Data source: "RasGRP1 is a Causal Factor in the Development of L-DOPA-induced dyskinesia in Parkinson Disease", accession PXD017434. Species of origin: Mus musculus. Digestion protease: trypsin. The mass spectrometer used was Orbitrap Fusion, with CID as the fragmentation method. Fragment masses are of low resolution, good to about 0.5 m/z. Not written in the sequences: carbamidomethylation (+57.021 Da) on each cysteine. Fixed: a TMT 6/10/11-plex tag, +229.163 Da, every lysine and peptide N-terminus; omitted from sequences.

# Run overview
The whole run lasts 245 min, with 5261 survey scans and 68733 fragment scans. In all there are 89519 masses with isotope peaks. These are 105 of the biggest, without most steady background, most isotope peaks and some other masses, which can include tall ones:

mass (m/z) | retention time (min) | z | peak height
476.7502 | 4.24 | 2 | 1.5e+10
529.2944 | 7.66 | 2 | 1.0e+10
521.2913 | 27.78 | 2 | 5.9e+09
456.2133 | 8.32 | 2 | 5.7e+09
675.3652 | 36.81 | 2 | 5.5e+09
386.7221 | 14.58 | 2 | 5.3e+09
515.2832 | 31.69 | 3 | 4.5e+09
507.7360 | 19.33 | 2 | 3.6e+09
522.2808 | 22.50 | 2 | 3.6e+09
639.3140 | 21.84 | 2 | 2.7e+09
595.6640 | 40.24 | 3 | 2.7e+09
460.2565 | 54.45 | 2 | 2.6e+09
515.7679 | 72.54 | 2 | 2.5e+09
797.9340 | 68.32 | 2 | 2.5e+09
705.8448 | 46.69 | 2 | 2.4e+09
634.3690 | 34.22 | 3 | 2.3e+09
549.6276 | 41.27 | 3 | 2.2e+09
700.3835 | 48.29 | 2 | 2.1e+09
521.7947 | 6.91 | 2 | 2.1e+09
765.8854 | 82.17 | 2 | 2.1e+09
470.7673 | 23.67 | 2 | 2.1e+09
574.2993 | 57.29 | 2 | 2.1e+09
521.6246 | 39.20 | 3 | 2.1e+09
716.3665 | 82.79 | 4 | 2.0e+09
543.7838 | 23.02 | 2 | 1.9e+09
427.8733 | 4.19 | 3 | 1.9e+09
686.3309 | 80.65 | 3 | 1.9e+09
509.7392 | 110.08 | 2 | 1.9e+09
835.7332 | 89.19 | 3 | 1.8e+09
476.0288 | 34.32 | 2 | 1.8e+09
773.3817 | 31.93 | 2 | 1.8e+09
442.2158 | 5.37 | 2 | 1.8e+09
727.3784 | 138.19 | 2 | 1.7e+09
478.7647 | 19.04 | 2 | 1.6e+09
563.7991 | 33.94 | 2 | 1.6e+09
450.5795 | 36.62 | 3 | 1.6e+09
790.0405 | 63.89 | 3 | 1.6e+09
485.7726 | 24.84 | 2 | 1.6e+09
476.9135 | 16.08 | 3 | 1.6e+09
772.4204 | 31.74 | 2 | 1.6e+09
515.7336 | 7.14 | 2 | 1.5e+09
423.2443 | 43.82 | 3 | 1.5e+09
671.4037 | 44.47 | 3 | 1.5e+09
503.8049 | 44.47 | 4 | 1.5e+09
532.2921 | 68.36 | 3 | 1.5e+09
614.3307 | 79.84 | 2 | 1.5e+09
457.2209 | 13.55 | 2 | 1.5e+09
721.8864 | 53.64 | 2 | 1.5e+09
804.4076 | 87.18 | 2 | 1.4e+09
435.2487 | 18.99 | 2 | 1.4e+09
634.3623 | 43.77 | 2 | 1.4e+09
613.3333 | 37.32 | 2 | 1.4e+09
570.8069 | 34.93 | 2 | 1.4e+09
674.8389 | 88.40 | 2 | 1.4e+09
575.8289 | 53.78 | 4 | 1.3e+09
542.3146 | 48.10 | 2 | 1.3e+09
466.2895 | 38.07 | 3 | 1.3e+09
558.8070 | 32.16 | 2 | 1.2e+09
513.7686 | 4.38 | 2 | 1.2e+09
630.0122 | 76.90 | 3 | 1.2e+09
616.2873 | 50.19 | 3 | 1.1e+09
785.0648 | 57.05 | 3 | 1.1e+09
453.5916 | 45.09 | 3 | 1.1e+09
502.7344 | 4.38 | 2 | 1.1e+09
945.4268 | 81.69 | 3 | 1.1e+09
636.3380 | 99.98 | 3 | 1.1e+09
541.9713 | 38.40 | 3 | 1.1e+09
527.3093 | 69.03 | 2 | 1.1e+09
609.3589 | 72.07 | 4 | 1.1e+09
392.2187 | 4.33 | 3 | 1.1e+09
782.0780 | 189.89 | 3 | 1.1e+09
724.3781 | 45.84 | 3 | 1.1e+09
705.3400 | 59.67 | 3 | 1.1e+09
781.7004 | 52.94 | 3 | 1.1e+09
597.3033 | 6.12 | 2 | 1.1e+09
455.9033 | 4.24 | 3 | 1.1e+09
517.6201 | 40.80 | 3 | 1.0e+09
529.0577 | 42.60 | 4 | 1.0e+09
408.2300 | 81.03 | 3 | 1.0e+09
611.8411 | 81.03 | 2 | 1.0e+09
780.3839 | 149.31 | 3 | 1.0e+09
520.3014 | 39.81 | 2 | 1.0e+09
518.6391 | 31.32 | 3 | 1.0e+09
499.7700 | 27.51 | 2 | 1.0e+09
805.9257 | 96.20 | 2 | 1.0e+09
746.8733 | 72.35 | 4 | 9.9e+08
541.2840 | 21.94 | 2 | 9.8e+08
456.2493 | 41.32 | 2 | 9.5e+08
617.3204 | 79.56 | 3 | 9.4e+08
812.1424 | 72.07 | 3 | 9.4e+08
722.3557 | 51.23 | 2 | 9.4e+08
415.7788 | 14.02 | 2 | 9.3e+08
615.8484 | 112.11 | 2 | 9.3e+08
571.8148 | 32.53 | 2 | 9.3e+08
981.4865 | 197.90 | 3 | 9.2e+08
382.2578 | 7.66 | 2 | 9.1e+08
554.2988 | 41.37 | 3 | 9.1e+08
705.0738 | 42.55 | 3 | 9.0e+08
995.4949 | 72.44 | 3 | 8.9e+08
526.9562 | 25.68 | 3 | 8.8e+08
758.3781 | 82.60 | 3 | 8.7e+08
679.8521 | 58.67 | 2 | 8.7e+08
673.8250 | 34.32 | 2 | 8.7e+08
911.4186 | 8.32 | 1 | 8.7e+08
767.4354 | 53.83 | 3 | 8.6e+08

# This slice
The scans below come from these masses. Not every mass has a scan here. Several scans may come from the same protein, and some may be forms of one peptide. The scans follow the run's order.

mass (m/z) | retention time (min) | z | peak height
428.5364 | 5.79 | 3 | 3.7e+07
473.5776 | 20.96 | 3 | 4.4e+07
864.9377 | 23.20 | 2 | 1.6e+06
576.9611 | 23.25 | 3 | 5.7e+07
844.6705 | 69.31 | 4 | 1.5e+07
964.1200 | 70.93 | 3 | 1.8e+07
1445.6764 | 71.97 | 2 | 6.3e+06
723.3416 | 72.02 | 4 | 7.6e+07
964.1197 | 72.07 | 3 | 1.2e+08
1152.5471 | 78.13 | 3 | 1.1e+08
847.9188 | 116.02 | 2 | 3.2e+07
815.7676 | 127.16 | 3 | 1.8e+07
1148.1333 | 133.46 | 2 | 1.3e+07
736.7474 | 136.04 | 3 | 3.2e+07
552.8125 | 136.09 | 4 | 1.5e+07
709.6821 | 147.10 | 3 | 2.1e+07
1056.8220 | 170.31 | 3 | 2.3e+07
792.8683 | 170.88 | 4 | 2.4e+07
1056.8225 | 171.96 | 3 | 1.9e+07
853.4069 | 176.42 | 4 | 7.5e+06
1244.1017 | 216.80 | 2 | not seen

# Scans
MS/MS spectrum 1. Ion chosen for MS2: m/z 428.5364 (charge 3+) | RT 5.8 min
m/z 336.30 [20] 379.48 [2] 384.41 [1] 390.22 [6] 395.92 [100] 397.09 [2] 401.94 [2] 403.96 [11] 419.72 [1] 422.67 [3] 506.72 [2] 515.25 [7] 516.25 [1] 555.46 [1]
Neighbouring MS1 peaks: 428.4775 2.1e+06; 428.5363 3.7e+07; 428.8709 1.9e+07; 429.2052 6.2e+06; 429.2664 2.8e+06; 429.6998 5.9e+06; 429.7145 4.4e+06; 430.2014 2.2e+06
Assignment: SES(+79.97)PNRER
Chance of being right: 75%
Next best: S(+79.97)ESPNRER (15%)
Source protein: Metal transporter CNNM1 (Cnnm1, Q0GA42)
Labelled peaks (first sequence): 336.30 is y5^2 | 395.92 is parent-98^3 | 403.96 is b5-18^2 | 422.67 is parent-18^3 | 506.72 is b7-98^2 | 515.25 is b3-98 | 516.25 is b3-98+i

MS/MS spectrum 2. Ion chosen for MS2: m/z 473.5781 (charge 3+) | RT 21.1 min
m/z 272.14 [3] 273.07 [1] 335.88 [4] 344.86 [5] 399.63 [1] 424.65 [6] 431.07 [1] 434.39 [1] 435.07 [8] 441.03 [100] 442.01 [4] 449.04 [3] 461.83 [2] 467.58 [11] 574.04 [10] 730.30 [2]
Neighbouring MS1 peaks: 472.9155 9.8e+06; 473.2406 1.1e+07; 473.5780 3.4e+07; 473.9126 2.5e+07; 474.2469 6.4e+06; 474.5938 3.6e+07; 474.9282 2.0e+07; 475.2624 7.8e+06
Assignment: no reliable match

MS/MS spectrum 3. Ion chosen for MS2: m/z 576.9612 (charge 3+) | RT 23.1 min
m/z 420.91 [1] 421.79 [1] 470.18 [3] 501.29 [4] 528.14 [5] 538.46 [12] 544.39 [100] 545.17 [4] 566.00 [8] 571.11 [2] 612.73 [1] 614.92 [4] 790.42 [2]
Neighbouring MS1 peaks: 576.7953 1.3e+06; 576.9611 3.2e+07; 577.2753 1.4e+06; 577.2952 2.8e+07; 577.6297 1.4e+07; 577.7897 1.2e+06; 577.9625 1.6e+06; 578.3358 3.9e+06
Assignment: RDS(+79.97)RDVGEEK
Chance of being right: 90%
Source protein: Ankyrin-1 (Ank1, Q02357)
Labelled peaks: 470.18 is b5^2 | 501.29 is b2 | 544.39 is parent-98^3 | 566.00 is y8-98^2 | 614.92 is y8^2 | 790.42 is y5

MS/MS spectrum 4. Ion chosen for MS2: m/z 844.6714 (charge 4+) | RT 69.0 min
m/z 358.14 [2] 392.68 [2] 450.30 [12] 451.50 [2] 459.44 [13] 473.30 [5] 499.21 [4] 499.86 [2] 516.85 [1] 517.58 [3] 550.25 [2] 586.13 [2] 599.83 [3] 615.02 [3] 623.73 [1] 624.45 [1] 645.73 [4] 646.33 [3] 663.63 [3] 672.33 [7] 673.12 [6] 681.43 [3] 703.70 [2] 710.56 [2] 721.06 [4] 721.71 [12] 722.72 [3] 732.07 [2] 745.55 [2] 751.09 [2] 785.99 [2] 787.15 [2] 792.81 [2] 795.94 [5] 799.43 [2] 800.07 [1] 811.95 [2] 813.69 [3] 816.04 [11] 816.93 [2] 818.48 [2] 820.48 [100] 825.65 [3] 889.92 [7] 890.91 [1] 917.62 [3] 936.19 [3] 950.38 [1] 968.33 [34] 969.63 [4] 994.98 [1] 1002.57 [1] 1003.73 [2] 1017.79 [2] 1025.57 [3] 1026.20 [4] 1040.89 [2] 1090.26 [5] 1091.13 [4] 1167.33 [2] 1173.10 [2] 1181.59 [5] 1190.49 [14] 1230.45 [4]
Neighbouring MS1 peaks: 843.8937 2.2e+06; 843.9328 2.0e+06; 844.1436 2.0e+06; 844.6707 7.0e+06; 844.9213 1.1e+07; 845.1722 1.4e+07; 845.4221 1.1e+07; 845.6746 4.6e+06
Assignment: QKS(+79.97)DAEEDGVTGSQDEEDSKPK
Chance of being right: 99%
Source protein: Calnexin (Canx, P35564)
Labelled peaks: 392.68 is b3-98^2 | 450.30 is b4-98^2 | 459.44 is y4^2 | 473.30 is y2 | 499.21 is b4^2 | 615.02 is b7-98^2 | 672.33 is b8-98^2 | 820.48 is parent-98^4 | 889.92 is y12^2 | 917.62 is y4 | 968.33 is y14^2 | 1025.57 is y15^2 | 1090.26 is y16^2 | 1190.49 is y18^2

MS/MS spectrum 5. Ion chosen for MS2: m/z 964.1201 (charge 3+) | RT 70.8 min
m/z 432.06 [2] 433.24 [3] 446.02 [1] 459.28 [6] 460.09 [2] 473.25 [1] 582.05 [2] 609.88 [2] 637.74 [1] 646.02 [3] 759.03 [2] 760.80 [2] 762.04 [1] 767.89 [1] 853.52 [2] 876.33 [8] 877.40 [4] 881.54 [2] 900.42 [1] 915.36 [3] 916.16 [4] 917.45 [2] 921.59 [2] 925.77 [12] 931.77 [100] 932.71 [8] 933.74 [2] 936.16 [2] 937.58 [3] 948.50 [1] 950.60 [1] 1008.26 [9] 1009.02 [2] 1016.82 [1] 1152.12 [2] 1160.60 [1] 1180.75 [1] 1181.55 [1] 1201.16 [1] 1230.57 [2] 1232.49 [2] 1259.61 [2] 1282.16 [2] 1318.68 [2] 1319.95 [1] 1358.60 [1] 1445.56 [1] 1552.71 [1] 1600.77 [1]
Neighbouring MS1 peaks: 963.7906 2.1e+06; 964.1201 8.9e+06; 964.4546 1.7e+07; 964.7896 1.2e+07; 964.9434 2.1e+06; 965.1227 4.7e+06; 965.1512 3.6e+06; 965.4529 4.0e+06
Assignment: SDAEEDGVT(+79.97)GSQDEEDSKPK
Chance of being right: 45%
Next best: SDAEEDGVTGS(+79.97)QDEEDSKPK (45%)
Source protein: Calnexin (Canx, P35564)
Labelled peaks (first sequence): 459.28 is y4^2 | 646.02 is y7^2 | 876.33 is b6 | 877.40 is b6+i | 915.36 is b7-18 | 917.45 is y4 | 931.77 is parent-98^3 | 1008.26 is y14^2

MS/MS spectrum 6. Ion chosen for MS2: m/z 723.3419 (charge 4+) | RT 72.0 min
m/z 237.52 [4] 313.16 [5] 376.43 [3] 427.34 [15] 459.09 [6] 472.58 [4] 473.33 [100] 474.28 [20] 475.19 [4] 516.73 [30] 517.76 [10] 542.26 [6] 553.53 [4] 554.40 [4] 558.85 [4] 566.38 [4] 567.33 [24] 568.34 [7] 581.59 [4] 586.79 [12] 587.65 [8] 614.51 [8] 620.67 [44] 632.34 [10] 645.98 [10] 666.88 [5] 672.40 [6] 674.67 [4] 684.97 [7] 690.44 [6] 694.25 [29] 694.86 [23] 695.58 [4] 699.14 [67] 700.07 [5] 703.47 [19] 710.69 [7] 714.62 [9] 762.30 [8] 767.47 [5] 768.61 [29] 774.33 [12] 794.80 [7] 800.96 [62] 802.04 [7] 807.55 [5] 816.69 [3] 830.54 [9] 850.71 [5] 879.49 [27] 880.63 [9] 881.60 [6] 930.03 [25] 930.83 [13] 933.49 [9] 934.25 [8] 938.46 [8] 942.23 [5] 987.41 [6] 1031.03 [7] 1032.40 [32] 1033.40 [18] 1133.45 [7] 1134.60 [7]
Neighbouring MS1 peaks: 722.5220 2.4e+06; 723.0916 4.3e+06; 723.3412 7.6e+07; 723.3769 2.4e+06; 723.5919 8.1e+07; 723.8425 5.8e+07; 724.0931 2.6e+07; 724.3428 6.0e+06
Assignment: SDAEEDGVTGS(+79.97)QDEEDSKPK
Chance of being right: 95%
Source protein: Calnexin (Canx, P35564)
Labelled peaks: 473.33 is y2 | 474.28 is y2+i | 516.73 is b8^2 or y5^2 | 567.33 is b9^2 | 586.79 is b10-18^2 or y11^3 | 620.67 is y12^3 or y13-98^3 | 632.34 is b4 | 645.98 is y7^2 | 694.25 is b12-98^2 | 699.14 is parent-98^4 | 703.47 is y8^2 | 767.47 is y9^2 | 800.96 is b13^2 | 830.54 is y3 | 879.49 is y11^2 | 930.03 is y12^2 or b15^2 | 933.49 is b7 | 938.46 is b16-98^2 | 987.41 is b16^2 | 1031.03 is b17^2 | 1032.40 is b8 | 1033.40 is b8+i | 1133.45 is b9 | 1134.60 is b9+i

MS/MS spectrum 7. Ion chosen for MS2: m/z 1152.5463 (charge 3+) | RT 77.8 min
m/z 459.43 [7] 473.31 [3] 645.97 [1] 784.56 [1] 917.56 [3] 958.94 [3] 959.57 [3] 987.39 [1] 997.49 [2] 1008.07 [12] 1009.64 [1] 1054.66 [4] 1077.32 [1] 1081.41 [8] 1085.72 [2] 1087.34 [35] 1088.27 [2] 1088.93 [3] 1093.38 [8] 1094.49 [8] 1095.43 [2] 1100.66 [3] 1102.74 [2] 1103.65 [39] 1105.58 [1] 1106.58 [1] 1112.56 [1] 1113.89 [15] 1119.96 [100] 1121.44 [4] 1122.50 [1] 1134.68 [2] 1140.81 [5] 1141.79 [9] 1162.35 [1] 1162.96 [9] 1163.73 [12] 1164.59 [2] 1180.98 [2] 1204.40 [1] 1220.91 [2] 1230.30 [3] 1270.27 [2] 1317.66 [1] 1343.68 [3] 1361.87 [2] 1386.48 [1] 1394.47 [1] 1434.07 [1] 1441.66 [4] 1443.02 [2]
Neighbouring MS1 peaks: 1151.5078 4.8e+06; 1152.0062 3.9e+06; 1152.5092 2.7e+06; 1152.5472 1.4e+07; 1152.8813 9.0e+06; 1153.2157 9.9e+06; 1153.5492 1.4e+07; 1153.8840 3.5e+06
Against scan 4, this peptide measures about 79.96 Da heavier. The peaks in common include scan 4's y2, y4 and y4^2. Shifted by that mass, divided by the ion's charge: scan 4's y14^2 to 1008.07, y18^2 to 1230.30.
Assignment: QKS(+79.97)DAEEDGVTGS(+79.97)QDEEDSKPK
Chance of being right: 50%
Next best: QKS(+79.97)DAEEDGVT(+79.97)GSQDEEDSKPK (25%); QKS(+79.97)DAEEDGVTGSQDEEDS(+79.97)KPK (5%)
Source protein: Calnexin (Canx, P35564)
Labelled peaks (first sequence): 459.43 is y4^2 | 473.31 is y2 | 917.56 is y4 | 958.94 is y14-98^2 | 1008.07 is y14^2 | 1081.41 is y16-98^2 | 1119.96 is parent-98^3 | 1163.73 is b17-98^2 | 1230.30 is y18^2 | 1343.68 is b8-98 | 1441.66 is b8 | 1443.02 is b20-98^2

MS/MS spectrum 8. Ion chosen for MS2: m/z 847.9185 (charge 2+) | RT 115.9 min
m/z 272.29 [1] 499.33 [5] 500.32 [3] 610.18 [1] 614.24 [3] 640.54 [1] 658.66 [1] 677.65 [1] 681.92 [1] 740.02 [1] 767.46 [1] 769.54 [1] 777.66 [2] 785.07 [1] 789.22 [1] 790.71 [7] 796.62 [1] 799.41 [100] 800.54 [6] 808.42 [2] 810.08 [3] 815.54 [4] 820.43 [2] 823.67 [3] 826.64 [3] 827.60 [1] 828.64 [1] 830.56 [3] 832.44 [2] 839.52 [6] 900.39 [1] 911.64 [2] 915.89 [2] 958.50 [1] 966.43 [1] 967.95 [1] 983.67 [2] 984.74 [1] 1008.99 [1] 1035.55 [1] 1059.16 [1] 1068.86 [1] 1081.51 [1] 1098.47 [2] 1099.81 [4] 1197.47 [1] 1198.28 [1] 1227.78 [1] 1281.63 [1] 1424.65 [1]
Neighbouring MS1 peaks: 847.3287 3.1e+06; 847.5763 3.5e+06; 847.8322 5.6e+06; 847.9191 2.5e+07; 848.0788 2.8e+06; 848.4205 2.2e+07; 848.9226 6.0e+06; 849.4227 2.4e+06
Assignment: unassigned

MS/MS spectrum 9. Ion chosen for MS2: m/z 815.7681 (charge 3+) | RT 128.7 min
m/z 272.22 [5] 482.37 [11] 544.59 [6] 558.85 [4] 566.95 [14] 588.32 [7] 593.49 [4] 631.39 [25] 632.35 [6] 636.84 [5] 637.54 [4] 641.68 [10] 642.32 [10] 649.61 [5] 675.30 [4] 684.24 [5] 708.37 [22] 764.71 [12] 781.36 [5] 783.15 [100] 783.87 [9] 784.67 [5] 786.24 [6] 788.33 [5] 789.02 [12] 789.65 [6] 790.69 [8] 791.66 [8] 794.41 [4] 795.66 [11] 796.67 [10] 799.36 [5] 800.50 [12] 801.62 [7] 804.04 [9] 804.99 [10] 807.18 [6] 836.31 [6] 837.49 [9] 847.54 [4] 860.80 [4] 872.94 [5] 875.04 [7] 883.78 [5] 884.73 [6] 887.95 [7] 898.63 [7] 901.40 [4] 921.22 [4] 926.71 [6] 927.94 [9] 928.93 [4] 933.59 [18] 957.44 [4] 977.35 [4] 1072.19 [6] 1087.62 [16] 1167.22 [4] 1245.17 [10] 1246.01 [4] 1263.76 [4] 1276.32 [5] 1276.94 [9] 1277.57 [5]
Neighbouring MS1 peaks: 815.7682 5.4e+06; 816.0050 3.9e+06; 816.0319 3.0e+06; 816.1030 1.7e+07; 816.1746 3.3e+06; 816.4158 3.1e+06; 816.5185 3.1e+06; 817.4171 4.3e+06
Assignment: VTYPAPPQVPPTRYS(+79.97)PIPR
Chance of being right: 85%
Source protein: Disks large homolog 3 (Dlg3, P70175)
Labelled peaks: 272.22 is y2 | 482.37 is y4 | 593.49 is b3 | 631.39 is y5-18 or b10-18^2 | 783.15 is parent-98^3 | 933.59 is b15-98^2 | 1263.76 is y10

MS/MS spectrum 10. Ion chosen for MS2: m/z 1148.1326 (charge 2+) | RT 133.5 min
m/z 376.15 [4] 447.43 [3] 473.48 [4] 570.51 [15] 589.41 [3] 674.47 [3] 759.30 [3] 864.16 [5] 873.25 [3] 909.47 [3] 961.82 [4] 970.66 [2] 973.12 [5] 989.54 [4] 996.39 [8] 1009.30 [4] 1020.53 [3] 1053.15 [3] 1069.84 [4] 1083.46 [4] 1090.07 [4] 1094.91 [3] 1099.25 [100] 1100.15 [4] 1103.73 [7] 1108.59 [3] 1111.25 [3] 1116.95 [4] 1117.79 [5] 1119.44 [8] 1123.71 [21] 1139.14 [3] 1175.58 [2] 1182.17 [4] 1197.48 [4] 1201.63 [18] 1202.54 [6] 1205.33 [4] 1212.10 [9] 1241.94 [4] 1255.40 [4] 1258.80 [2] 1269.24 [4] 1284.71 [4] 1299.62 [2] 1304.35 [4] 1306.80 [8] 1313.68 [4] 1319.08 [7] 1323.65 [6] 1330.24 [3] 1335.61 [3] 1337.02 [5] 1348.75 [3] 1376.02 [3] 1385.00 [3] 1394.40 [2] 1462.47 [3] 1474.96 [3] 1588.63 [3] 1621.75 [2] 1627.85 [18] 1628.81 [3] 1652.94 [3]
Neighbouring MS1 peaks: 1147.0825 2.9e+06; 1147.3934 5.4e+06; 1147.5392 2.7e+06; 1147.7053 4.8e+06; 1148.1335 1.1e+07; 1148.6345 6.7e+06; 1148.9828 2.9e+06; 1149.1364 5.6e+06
Assignment: SKESVPDFPLS(+79.97)PPK
Chance of being right: 99%
Source protein: Stathmin (Stmn1, P54227)
Labelled peaks: 473.48 is y2 | 570.51 is y3 | 674.47 is b2 | 961.82 is a5 | 1069.84 is b6-17 | 1099.25 is parent-98^2 | 1201.63 is b7 | 1202.54 is b7+i | 1306.80 is y9 | 1348.75 is b8 | 1474.96 is y11-18 | 1627.85 is b11-98 | 1628.81 is b11-98+i

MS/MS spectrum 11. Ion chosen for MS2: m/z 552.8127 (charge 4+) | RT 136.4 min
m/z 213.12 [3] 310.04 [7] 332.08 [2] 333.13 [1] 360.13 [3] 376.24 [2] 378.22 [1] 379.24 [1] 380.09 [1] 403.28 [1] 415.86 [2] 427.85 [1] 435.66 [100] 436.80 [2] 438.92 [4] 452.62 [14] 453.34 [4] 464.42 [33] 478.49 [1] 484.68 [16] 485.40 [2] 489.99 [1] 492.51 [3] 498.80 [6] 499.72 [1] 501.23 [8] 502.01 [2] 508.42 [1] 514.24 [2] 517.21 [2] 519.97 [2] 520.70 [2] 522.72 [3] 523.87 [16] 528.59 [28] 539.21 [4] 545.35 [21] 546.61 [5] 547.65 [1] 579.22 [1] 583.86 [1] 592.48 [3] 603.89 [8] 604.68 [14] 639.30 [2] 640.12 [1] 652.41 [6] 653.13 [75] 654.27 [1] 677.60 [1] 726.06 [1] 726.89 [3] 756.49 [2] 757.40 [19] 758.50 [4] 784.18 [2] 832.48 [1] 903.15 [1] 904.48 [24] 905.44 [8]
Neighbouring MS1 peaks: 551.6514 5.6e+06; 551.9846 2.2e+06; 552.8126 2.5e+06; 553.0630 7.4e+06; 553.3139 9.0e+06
Assignment: ESVPDFPLS(+79.97)PPKK
Chance of being right: 99%
Source protein: Stathmin (Stmn1, P54227)
Labelled peaks: 415.86 is y3^2 | 435.66 is y7^3 | 452.62 is b6^2 | 464.42 is y4^2 | 484.68 is y8^3 | 498.80 is y5-98^2 | 501.23 is b7^2 | 528.59 is parent-98^4 | 545.35 is b3 | 592.48 is b9-98^2 | 603.89 is y7-98^2 | 604.68 is y6^2 | 653.13 is y7^2 | 757.40 is b5 | 758.50 is b5+i | 904.48 is b6 | 905.44 is b6+i

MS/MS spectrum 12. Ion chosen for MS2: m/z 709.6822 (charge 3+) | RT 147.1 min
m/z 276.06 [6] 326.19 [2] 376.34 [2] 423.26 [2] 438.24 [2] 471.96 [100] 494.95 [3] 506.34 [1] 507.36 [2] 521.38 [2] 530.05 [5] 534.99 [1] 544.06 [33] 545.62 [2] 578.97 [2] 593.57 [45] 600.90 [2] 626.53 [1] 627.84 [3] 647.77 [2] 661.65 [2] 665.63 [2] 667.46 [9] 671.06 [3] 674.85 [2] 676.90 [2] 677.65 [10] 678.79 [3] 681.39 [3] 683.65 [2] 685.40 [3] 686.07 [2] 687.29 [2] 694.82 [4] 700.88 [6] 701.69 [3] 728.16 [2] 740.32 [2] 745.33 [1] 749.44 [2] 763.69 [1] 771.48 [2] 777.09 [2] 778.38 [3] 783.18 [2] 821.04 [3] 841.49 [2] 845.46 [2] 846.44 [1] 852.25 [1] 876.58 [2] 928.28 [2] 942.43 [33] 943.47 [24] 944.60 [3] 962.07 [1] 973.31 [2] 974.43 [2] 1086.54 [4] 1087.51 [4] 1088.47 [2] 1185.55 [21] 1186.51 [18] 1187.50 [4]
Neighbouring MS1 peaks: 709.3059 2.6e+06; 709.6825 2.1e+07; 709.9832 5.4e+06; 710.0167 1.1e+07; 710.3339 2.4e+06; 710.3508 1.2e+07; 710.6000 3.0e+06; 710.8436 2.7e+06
Assignment: YLT(+79.97)ASQLVPPDNQDTR
Chance of being right: 55%
Next best: YLTAS(+79.97)QLVPPDNQDTR (35%); Y(+79.97)LTASQLVPPDNQDTR (5%)
Source protein: Phosphatidylinositol 4-kinase alpha (Pi4ka, E9Q3L2)
Labelled peaks (first sequence): 276.06 is y2 | 471.96 is y8^2 | 521.38 is y9^2 | 544.06 is b7^2 or b8-98^2 | 593.57 is b8^2 | 681.39 is b10-18^2 | 685.40 is y12^2 | 740.32 is b4-18 | 942.43 is y8 | 943.47 is y8+i | 973.31 is b6 | 1086.54 is b7 | 1185.55 is b8 | 1186.51 is b8+i

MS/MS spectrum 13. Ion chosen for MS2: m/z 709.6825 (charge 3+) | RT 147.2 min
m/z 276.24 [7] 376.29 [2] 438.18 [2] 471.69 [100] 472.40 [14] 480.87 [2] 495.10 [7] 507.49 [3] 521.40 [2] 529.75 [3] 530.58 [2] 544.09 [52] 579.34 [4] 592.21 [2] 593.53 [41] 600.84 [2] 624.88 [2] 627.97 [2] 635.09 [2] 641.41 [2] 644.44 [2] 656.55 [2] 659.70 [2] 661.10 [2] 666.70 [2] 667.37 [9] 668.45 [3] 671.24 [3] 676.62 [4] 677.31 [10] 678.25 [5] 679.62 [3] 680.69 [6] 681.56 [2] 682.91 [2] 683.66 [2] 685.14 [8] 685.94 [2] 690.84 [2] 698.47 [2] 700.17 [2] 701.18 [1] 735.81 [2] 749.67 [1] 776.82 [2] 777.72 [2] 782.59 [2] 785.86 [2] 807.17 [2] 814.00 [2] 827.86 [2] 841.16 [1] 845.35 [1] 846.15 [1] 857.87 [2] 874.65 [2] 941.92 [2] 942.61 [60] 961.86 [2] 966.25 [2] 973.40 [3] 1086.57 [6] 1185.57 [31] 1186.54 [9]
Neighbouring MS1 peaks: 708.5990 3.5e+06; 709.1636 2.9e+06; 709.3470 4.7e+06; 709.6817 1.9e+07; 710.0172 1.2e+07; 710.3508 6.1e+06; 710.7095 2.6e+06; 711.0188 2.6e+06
Assignment: YLTAS(+79.97)QLVPPDNQDTR
Chance of being right: 75%
Next best: YLT(+79.97)ASQLVPPDNQDTR (10%)
Source protein: Phosphatidylinositol 4-kinase alpha (Pi4ka, E9Q3L2)
Labelled peaks (first sequence): 276.24 is y2 | 471.69 is y8^2 | 521.40 is y9^2 | 544.09 is b7^2 or b8-98^2 | 579.34 is a3 | 593.53 is b8^2 | 676.62 is y12-98^2 | 677.31 is parent-98^3 | 942.61 is y8 | 973.40 is b6 | 1086.57 is b7 | 1185.57 is b8 | 1186.54 is b8+i

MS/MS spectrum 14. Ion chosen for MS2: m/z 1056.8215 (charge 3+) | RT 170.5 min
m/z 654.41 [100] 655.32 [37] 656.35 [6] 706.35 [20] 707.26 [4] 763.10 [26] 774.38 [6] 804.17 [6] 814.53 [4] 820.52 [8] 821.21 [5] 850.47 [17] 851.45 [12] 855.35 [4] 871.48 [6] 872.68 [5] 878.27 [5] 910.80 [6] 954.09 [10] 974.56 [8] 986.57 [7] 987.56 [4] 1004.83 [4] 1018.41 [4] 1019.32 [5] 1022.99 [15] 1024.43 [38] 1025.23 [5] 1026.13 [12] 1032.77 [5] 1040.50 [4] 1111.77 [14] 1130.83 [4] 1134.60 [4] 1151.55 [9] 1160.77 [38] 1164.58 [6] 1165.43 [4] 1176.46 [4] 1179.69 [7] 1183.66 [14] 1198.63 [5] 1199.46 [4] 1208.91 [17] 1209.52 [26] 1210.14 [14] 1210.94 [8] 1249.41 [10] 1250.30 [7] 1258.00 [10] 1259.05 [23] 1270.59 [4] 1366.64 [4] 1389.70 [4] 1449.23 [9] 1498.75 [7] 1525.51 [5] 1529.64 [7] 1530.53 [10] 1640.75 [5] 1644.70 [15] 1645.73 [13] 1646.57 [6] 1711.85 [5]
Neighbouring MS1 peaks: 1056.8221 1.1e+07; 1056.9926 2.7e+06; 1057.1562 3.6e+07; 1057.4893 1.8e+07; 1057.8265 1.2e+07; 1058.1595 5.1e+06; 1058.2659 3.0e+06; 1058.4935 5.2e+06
Assignment: TYET(+79.97)PPPS(+79.97)PGLDPTFSNQPVPPDAVR
Chance of being right: 80%
Next best: T(+79.97)YETPPPS(+79.97)PGLDPTFSNQPVPPDAVR (5%)
Source protein: MAGUK p55 subfamily member 2 (Mpp2, Q9WV34)
Labelled peaks (first sequence): 654.41 is y6 | 655.32 is y6+i | 706.35 is b4-98 | 707.26 is b4-98+i | 763.10 is y14^2 | 804.17 is b4 | 820.52 is y15^2 | 850.47 is y8 | 851.45 is y8+i | 871.48 is b13^2 | 954.09 is y18^2 | 986.57 is b15-18^2 | 1024.43 is parent-98^3 | 1164.58 is b8-98 | 1165.43 is b8-98+i | 1179.69 is y11 | 1209.52 is b20-98^2 | 1258.00 is b20^2 or b21-98^2 | 1529.64 is b11 | 1644.70 is b12 | 1645.73 is b12+i

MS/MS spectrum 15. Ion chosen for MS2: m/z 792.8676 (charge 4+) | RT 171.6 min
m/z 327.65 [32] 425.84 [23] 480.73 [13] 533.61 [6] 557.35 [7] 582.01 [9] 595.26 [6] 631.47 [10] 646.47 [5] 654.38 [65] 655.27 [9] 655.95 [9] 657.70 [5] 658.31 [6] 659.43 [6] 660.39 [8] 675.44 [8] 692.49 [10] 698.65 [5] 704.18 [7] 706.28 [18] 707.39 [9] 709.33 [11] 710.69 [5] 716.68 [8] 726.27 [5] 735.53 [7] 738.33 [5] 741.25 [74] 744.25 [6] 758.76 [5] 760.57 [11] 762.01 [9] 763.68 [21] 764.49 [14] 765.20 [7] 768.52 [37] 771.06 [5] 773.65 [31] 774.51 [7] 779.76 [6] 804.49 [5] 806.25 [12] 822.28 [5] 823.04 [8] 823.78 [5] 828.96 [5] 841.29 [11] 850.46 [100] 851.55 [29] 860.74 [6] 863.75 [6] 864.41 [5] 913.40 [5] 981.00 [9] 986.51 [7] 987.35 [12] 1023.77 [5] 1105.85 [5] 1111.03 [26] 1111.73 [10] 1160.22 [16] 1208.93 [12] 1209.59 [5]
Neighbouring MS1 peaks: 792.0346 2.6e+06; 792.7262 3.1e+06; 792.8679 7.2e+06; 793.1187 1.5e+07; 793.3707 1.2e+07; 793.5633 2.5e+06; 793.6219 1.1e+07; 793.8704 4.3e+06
Assignment: TYET(+79.97)PPPS(+79.97)PGLDPTFSNQPVPPDAVR
Chance of being right: 50%
Next best: T(+79.97)YETPPPS(+79.97)PGLDPTFSNQPVPPDAVR (5%)
Source protein: MAGUK p55 subfamily member 2 (Mpp2, Q9WV34), if the peptide is right
Labelled peaks (first sequence): 327.65 is y6^2 | 425.84 is y8^2 | 557.35 is y5 | 595.26 is a3 | 654.38 is y6 | 655.27 is y6+i | 706.28 is b4-98 | 707.39 is b4-98+i | 768.52 is parent-98^4 | 804.49 is b4 | 850.46 is y8 | 851.55 is y8+i | 986.51 is b15-18^2 | 1111.03 is b18-98^2 | 1160.22 is b18^2 | 1208.93 is b19^2 or b20-98^2

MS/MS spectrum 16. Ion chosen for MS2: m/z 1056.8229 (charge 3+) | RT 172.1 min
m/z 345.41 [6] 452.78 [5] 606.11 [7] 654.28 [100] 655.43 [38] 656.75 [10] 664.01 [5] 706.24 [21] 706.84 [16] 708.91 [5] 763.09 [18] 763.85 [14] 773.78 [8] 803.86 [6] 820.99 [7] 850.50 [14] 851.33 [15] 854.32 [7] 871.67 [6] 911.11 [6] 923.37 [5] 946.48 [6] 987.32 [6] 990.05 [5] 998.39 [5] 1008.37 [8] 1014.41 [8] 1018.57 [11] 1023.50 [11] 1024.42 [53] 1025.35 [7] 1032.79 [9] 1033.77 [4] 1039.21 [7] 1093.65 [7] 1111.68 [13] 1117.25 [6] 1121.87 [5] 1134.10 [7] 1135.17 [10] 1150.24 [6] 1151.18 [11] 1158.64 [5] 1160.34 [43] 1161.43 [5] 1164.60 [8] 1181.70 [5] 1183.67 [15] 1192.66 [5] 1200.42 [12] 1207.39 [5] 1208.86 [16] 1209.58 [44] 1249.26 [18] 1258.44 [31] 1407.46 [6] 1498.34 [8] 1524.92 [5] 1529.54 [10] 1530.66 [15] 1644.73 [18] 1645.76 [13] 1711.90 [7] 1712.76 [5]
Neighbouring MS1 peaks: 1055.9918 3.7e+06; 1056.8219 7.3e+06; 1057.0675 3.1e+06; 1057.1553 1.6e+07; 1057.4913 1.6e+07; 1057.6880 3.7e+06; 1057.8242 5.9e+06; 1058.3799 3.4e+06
Assignment: TYET(+79.97)PPPS(+79.97)PGLDPTFSNQPVPPDAVR
Chance of being right: 80%
Source protein: MAGUK p55 subfamily member 2 (Mpp2, Q9WV34), if the peptide is right
Labelled peaks: 654.28 is y6 | 655.43 is y6+i | 664.01 is y12^2 | 706.24 is b4-98 | 763.09 is y14^2 | 850.50 is y8 | 946.48 is b15-98^2 | 990.05 is b16-98^2 | 998.39 is b6 | 1024.42 is parent-98^3 | 1039.21 is b16^2 | 1134.10 is y22-98^2 | 1151.18 is b18-18^2 | 1160.34 is b18^2 | 1164.60 is b8-98 | 1208.86 is b19^2 or b20-98^2 | 1249.26 is b20-18^2 | 1258.44 is b20^2 | 1524.92 is y14 | 1529.54 is b11 | 1644.73 is b12 | 1645.76 is b12+i

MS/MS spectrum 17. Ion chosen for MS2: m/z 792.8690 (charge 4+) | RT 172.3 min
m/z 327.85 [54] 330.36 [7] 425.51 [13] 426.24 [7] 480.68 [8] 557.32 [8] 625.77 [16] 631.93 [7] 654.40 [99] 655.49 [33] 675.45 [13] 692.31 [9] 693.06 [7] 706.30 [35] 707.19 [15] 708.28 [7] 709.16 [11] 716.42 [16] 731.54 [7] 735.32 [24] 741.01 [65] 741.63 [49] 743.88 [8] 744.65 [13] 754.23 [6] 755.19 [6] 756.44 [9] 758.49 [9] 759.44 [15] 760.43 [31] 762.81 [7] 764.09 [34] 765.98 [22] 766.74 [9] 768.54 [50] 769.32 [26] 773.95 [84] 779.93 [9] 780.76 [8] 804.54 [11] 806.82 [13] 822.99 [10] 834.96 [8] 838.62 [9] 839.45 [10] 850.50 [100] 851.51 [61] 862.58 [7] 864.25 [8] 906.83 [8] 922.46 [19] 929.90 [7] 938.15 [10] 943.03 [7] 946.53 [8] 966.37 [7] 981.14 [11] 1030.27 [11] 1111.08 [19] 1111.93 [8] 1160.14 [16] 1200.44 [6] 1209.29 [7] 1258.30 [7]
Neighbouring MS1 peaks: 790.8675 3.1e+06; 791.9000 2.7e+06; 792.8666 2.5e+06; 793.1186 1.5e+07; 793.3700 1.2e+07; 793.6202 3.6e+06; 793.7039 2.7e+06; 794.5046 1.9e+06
Assignment: TYET(+79.97)PPPS(+79.97)PGLDPTFSNQPVPPDAVR
Chance of being right: 50%
Next best: T(+79.97)YETPPPS(+79.97)PGLDPTFSNQPVPPDAVR (5%)
Source protein: MAGUK p55 subfamily member 2 (Mpp2, Q9WV34), if the peptide is right
Labelled peaks (first sequence): 327.85 is y6^2 | 557.32 is y5 | 654.40 is y6 | 655.49 is y6+i | 706.30 is b4-98 | 707.19 is b4-98+i | 735.32 is y7-18 | 762.81 is y14^2 | 768.54 is parent-98^4 | 804.54 is b4 | 850.50 is y8 | 851.51 is y8+i | 862.58 is b13-18^2 | 946.53 is b15-98^2 | 1111.08 is b18-98^2 | 1160.14 is b18^2 | 1209.29 is b20-98^2

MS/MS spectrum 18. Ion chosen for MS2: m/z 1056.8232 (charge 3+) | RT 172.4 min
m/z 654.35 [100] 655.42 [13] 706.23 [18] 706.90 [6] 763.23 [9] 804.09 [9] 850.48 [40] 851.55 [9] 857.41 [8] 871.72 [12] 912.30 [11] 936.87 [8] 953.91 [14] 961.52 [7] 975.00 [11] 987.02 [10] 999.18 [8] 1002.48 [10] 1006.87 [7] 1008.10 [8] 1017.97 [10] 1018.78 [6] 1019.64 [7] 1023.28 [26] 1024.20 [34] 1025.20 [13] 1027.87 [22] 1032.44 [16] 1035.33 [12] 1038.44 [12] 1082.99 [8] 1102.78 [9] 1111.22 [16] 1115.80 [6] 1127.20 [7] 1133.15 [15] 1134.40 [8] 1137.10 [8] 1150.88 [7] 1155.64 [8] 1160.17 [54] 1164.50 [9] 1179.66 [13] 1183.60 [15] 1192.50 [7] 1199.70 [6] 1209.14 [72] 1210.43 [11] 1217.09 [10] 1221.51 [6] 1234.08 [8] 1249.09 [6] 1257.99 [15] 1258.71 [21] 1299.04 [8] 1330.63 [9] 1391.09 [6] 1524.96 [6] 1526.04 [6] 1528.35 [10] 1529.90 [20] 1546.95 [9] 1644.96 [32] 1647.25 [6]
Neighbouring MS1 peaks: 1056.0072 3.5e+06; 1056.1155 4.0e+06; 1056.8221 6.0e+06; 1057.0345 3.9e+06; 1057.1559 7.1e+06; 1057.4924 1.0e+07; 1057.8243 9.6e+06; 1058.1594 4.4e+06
Assignment: TYET(+79.97)PPPS(+79.97)PGLDPTFSNQPVPPDAVR
Chance of being right: 75%
Next best: T(+79.97)YETPPPS(+79.97)PGLDPTFSNQPVPPDAVR (10%)
Source protein: MAGUK p55 subfamily member 2 (Mpp2, Q9WV34)
Labelled peaks (first sequence): 654.35 is y6 | 655.42 is y6+i | 763.23 is y14^2 | 850.48 is y8 | 851.55 is y8+i | 871.72 is b13^2 | 953.91 is y18^2 | 961.52 is y9-17 | 1024.20 is parent-98^3 | 1111.22 is b18-98^2 | 1160.17 is b18^2 | 1164.50 is b8-98 | 1179.66 is y11 | 1199.70 is b19-18^2 | 1249.09 is b20-18^2 | 1257.99 is b20^2 or b21-98^2 | 1524.96 is y14 | 1526.04 is y14+i

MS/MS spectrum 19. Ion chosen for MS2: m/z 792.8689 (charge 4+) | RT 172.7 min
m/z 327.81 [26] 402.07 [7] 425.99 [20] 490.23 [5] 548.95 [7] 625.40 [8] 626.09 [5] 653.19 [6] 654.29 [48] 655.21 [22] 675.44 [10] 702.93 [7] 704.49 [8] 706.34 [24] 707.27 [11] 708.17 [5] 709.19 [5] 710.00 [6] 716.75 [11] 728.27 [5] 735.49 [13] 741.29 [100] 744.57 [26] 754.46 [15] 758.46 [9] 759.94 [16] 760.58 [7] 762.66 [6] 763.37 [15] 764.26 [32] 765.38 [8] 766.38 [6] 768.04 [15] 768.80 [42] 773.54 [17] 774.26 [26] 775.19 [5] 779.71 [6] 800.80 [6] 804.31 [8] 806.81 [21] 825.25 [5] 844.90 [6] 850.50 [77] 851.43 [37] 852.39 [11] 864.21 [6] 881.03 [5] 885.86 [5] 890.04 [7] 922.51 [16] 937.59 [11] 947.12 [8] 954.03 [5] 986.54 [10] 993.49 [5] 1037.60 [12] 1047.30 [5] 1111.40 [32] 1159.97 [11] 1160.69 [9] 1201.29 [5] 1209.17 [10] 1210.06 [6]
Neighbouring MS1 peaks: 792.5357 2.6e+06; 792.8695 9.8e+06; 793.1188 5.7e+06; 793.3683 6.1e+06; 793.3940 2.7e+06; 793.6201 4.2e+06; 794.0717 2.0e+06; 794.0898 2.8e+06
Assignment: TYET(+79.97)PPPS(+79.97)PGLDPTFSNQPVPPDAVR
Chance of being right: 70%
Next best: T(+79.97)YETPPPS(+79.97)PGLDPTFSNQPVPPDAVR (15%)
Source protein: MAGUK p55 subfamily member 2 (Mpp2, Q9WV34)
Labelled peaks (first sequence): 327.81 is y6^2 | 425.99 is y8^2 | 654.29 is y6 | 655.21 is y6+i | 706.34 is b4-98 | 707.27 is b4-98+i | 735.49 is y7-18 | 763.37 is y14^2 | 768.80 is parent-98^4 | 804.31 is b4 | 850.50 is y8 | 851.43 is y8+i | 954.03 is y18^2 | 986.54 is b15-18^2 | 1037.60 is y19^2 | 1111.40 is b18-98^2 | 1159.97 is b18^2 or b19-98^2

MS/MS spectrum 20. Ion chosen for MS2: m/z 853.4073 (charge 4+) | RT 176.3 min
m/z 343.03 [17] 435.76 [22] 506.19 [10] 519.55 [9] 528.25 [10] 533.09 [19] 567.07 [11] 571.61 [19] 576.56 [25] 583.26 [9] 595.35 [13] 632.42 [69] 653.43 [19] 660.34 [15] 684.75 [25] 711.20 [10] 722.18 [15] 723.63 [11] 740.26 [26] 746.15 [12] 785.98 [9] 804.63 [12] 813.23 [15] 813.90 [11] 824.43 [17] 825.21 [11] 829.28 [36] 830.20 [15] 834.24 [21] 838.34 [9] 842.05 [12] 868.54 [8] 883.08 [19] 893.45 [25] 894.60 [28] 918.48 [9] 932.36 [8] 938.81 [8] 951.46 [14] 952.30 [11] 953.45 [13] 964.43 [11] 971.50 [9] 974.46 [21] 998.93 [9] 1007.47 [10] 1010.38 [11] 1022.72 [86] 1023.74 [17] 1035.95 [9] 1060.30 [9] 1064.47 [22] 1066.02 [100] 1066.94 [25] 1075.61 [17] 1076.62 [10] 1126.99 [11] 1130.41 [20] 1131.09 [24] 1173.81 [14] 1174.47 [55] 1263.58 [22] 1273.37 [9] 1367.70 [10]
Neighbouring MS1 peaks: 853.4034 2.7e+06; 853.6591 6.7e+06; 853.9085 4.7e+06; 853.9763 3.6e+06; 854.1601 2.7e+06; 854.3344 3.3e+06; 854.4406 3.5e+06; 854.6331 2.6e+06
Assignment: YIFSPGGLSESPGQLEQQPES(+79.97)PLNENQR
Chance of being right: 99%
Source protein: Tyrosine-protein kinase receptor TYRO3 (Tyro3, P55144)
Labelled peaks: 435.76 is y7^2 | 506.19 is b2 | 528.25 is y4-18 | 632.42 is y10^2 | 653.43 is b3 | 660.34 is y5 | 740.26 is b4 | 829.28 is parent-98^4 | 894.60 is b6 | 951.46 is b7 | 952.30 is b7+i | 1022.72 is y17^2 | 1064.47 is b8 | 1066.02 is y18^2 | 1130.41 is y19^2 | 1174.47 is y20^2 | 1263.58 is y10 | 1367.70 is b11

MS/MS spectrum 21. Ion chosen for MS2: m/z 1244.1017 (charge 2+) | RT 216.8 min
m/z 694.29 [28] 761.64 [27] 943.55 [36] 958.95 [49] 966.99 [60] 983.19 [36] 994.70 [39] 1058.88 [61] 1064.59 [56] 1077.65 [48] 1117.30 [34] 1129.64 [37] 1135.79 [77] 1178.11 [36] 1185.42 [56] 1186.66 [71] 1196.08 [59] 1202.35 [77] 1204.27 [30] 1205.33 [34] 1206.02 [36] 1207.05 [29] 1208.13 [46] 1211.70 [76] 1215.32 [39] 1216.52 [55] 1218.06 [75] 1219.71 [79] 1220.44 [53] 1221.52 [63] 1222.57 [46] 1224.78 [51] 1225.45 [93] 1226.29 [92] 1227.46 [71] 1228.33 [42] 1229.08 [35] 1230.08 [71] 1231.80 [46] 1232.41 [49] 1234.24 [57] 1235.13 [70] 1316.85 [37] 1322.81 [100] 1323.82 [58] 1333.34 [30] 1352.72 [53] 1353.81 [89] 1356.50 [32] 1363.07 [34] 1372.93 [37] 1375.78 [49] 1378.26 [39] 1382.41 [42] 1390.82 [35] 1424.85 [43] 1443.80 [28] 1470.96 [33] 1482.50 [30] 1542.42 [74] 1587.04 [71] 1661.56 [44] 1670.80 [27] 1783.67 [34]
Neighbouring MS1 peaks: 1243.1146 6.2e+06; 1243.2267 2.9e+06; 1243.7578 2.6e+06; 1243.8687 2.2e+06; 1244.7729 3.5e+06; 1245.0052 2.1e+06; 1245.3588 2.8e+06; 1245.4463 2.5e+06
Assignment: M(+15.99)AAAAAAAAALGVRLRDCCS(+79.97)R
Chance of being right: 70%
Source protein: Metal transporter CNNM1 (Cnnm1, Q0GA42), if the peptide is right
Labelled peaks: 1129.64 is b11 | 1186.66 is b12 | 1202.35 is y8 | 1235.13 is parent-18^2 | 1542.42 is y12

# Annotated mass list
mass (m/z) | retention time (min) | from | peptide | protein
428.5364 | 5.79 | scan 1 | SES(+79.97)PNRER (site uncertain) | Cnnm1
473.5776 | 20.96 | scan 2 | no label | -
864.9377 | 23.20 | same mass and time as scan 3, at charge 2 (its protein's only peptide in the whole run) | RDS(+79.97)RDVGEEK | Ank1 (rests on one peptide)
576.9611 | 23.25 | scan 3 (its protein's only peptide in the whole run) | RDS(+79.97)RDVGEEK | Ank1 (rests on one peptide)
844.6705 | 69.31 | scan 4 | QKS(+79.97)DAEEDGVTGSQDEEDSKPK | Canx
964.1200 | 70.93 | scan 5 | SDAEEDGVT(+79.97)GSQDEEDSKPK (site uncertain) | Canx
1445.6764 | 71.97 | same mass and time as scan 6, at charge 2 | SDAEEDGVTGS(+79.97)QDEEDSKPK | Canx
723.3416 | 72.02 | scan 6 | SDAEEDGVTGS(+79.97)QDEEDSKPK | Canx
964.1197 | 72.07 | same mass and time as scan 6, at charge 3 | SDAEEDGVTGS(+79.97)QDEEDSKPK | Canx
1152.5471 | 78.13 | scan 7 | QKS(+79.97)DAEEDGVTGS(+79.97)QDEEDSKPK (site uncertain) | Canx
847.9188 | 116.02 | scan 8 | no label | -
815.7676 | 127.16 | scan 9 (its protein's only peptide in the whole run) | VTYPAPPQVPPTRYS(+79.97)PIPR | Dlg3 (rests on one peptide)
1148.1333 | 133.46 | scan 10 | SKESVPDFPLS(+79.97)PPK | Stmn1
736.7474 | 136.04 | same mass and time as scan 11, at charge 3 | ESVPDFPLS(+79.97)PPKK | Stmn1
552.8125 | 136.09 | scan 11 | ESVPDFPLS(+79.97)PPKK | Stmn1
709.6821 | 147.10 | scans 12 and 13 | YLTAS(+79.97)QLVPPDNQDTR (site uncertain) | Pi4ka
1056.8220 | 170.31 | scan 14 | TYET(+79.97)PPPS(+79.97)PGLDPTFSNQPVPPDAVR (site uncertain) | Mpp2
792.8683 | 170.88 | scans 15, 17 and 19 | TYET(+79.97)PPPS(+79.97)PGLDPTFSNQPVPPDAVR (site uncertain) | Mpp2
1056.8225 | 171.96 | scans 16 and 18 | TYET(+79.97)PPPS(+79.97)PGLDPTFSNQPVPPDAVR (uncertain) | Mpp2, if the peptide is right
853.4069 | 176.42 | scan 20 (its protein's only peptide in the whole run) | YIFSPGGLSESPGQLEQQPES(+79.97)PLNENQR | Tyro3 (rests on one peptide)
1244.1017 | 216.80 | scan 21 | M(+15.99)AAAAAAAAALGVRLRDCCS(+79.97)R (uncertain) | Cnnm1, if the peptide is right

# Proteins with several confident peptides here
- Scans 4, 5, 6 and 7: 2 peptides of Calnexin (Canx, P35564). These scans cover residues 551-572 of its 591 residues.
- Scans 10 and 11: 2 peptides of Stathmin (Stmn1, P54227). These scans cover residues 28-42 of its 149 residues.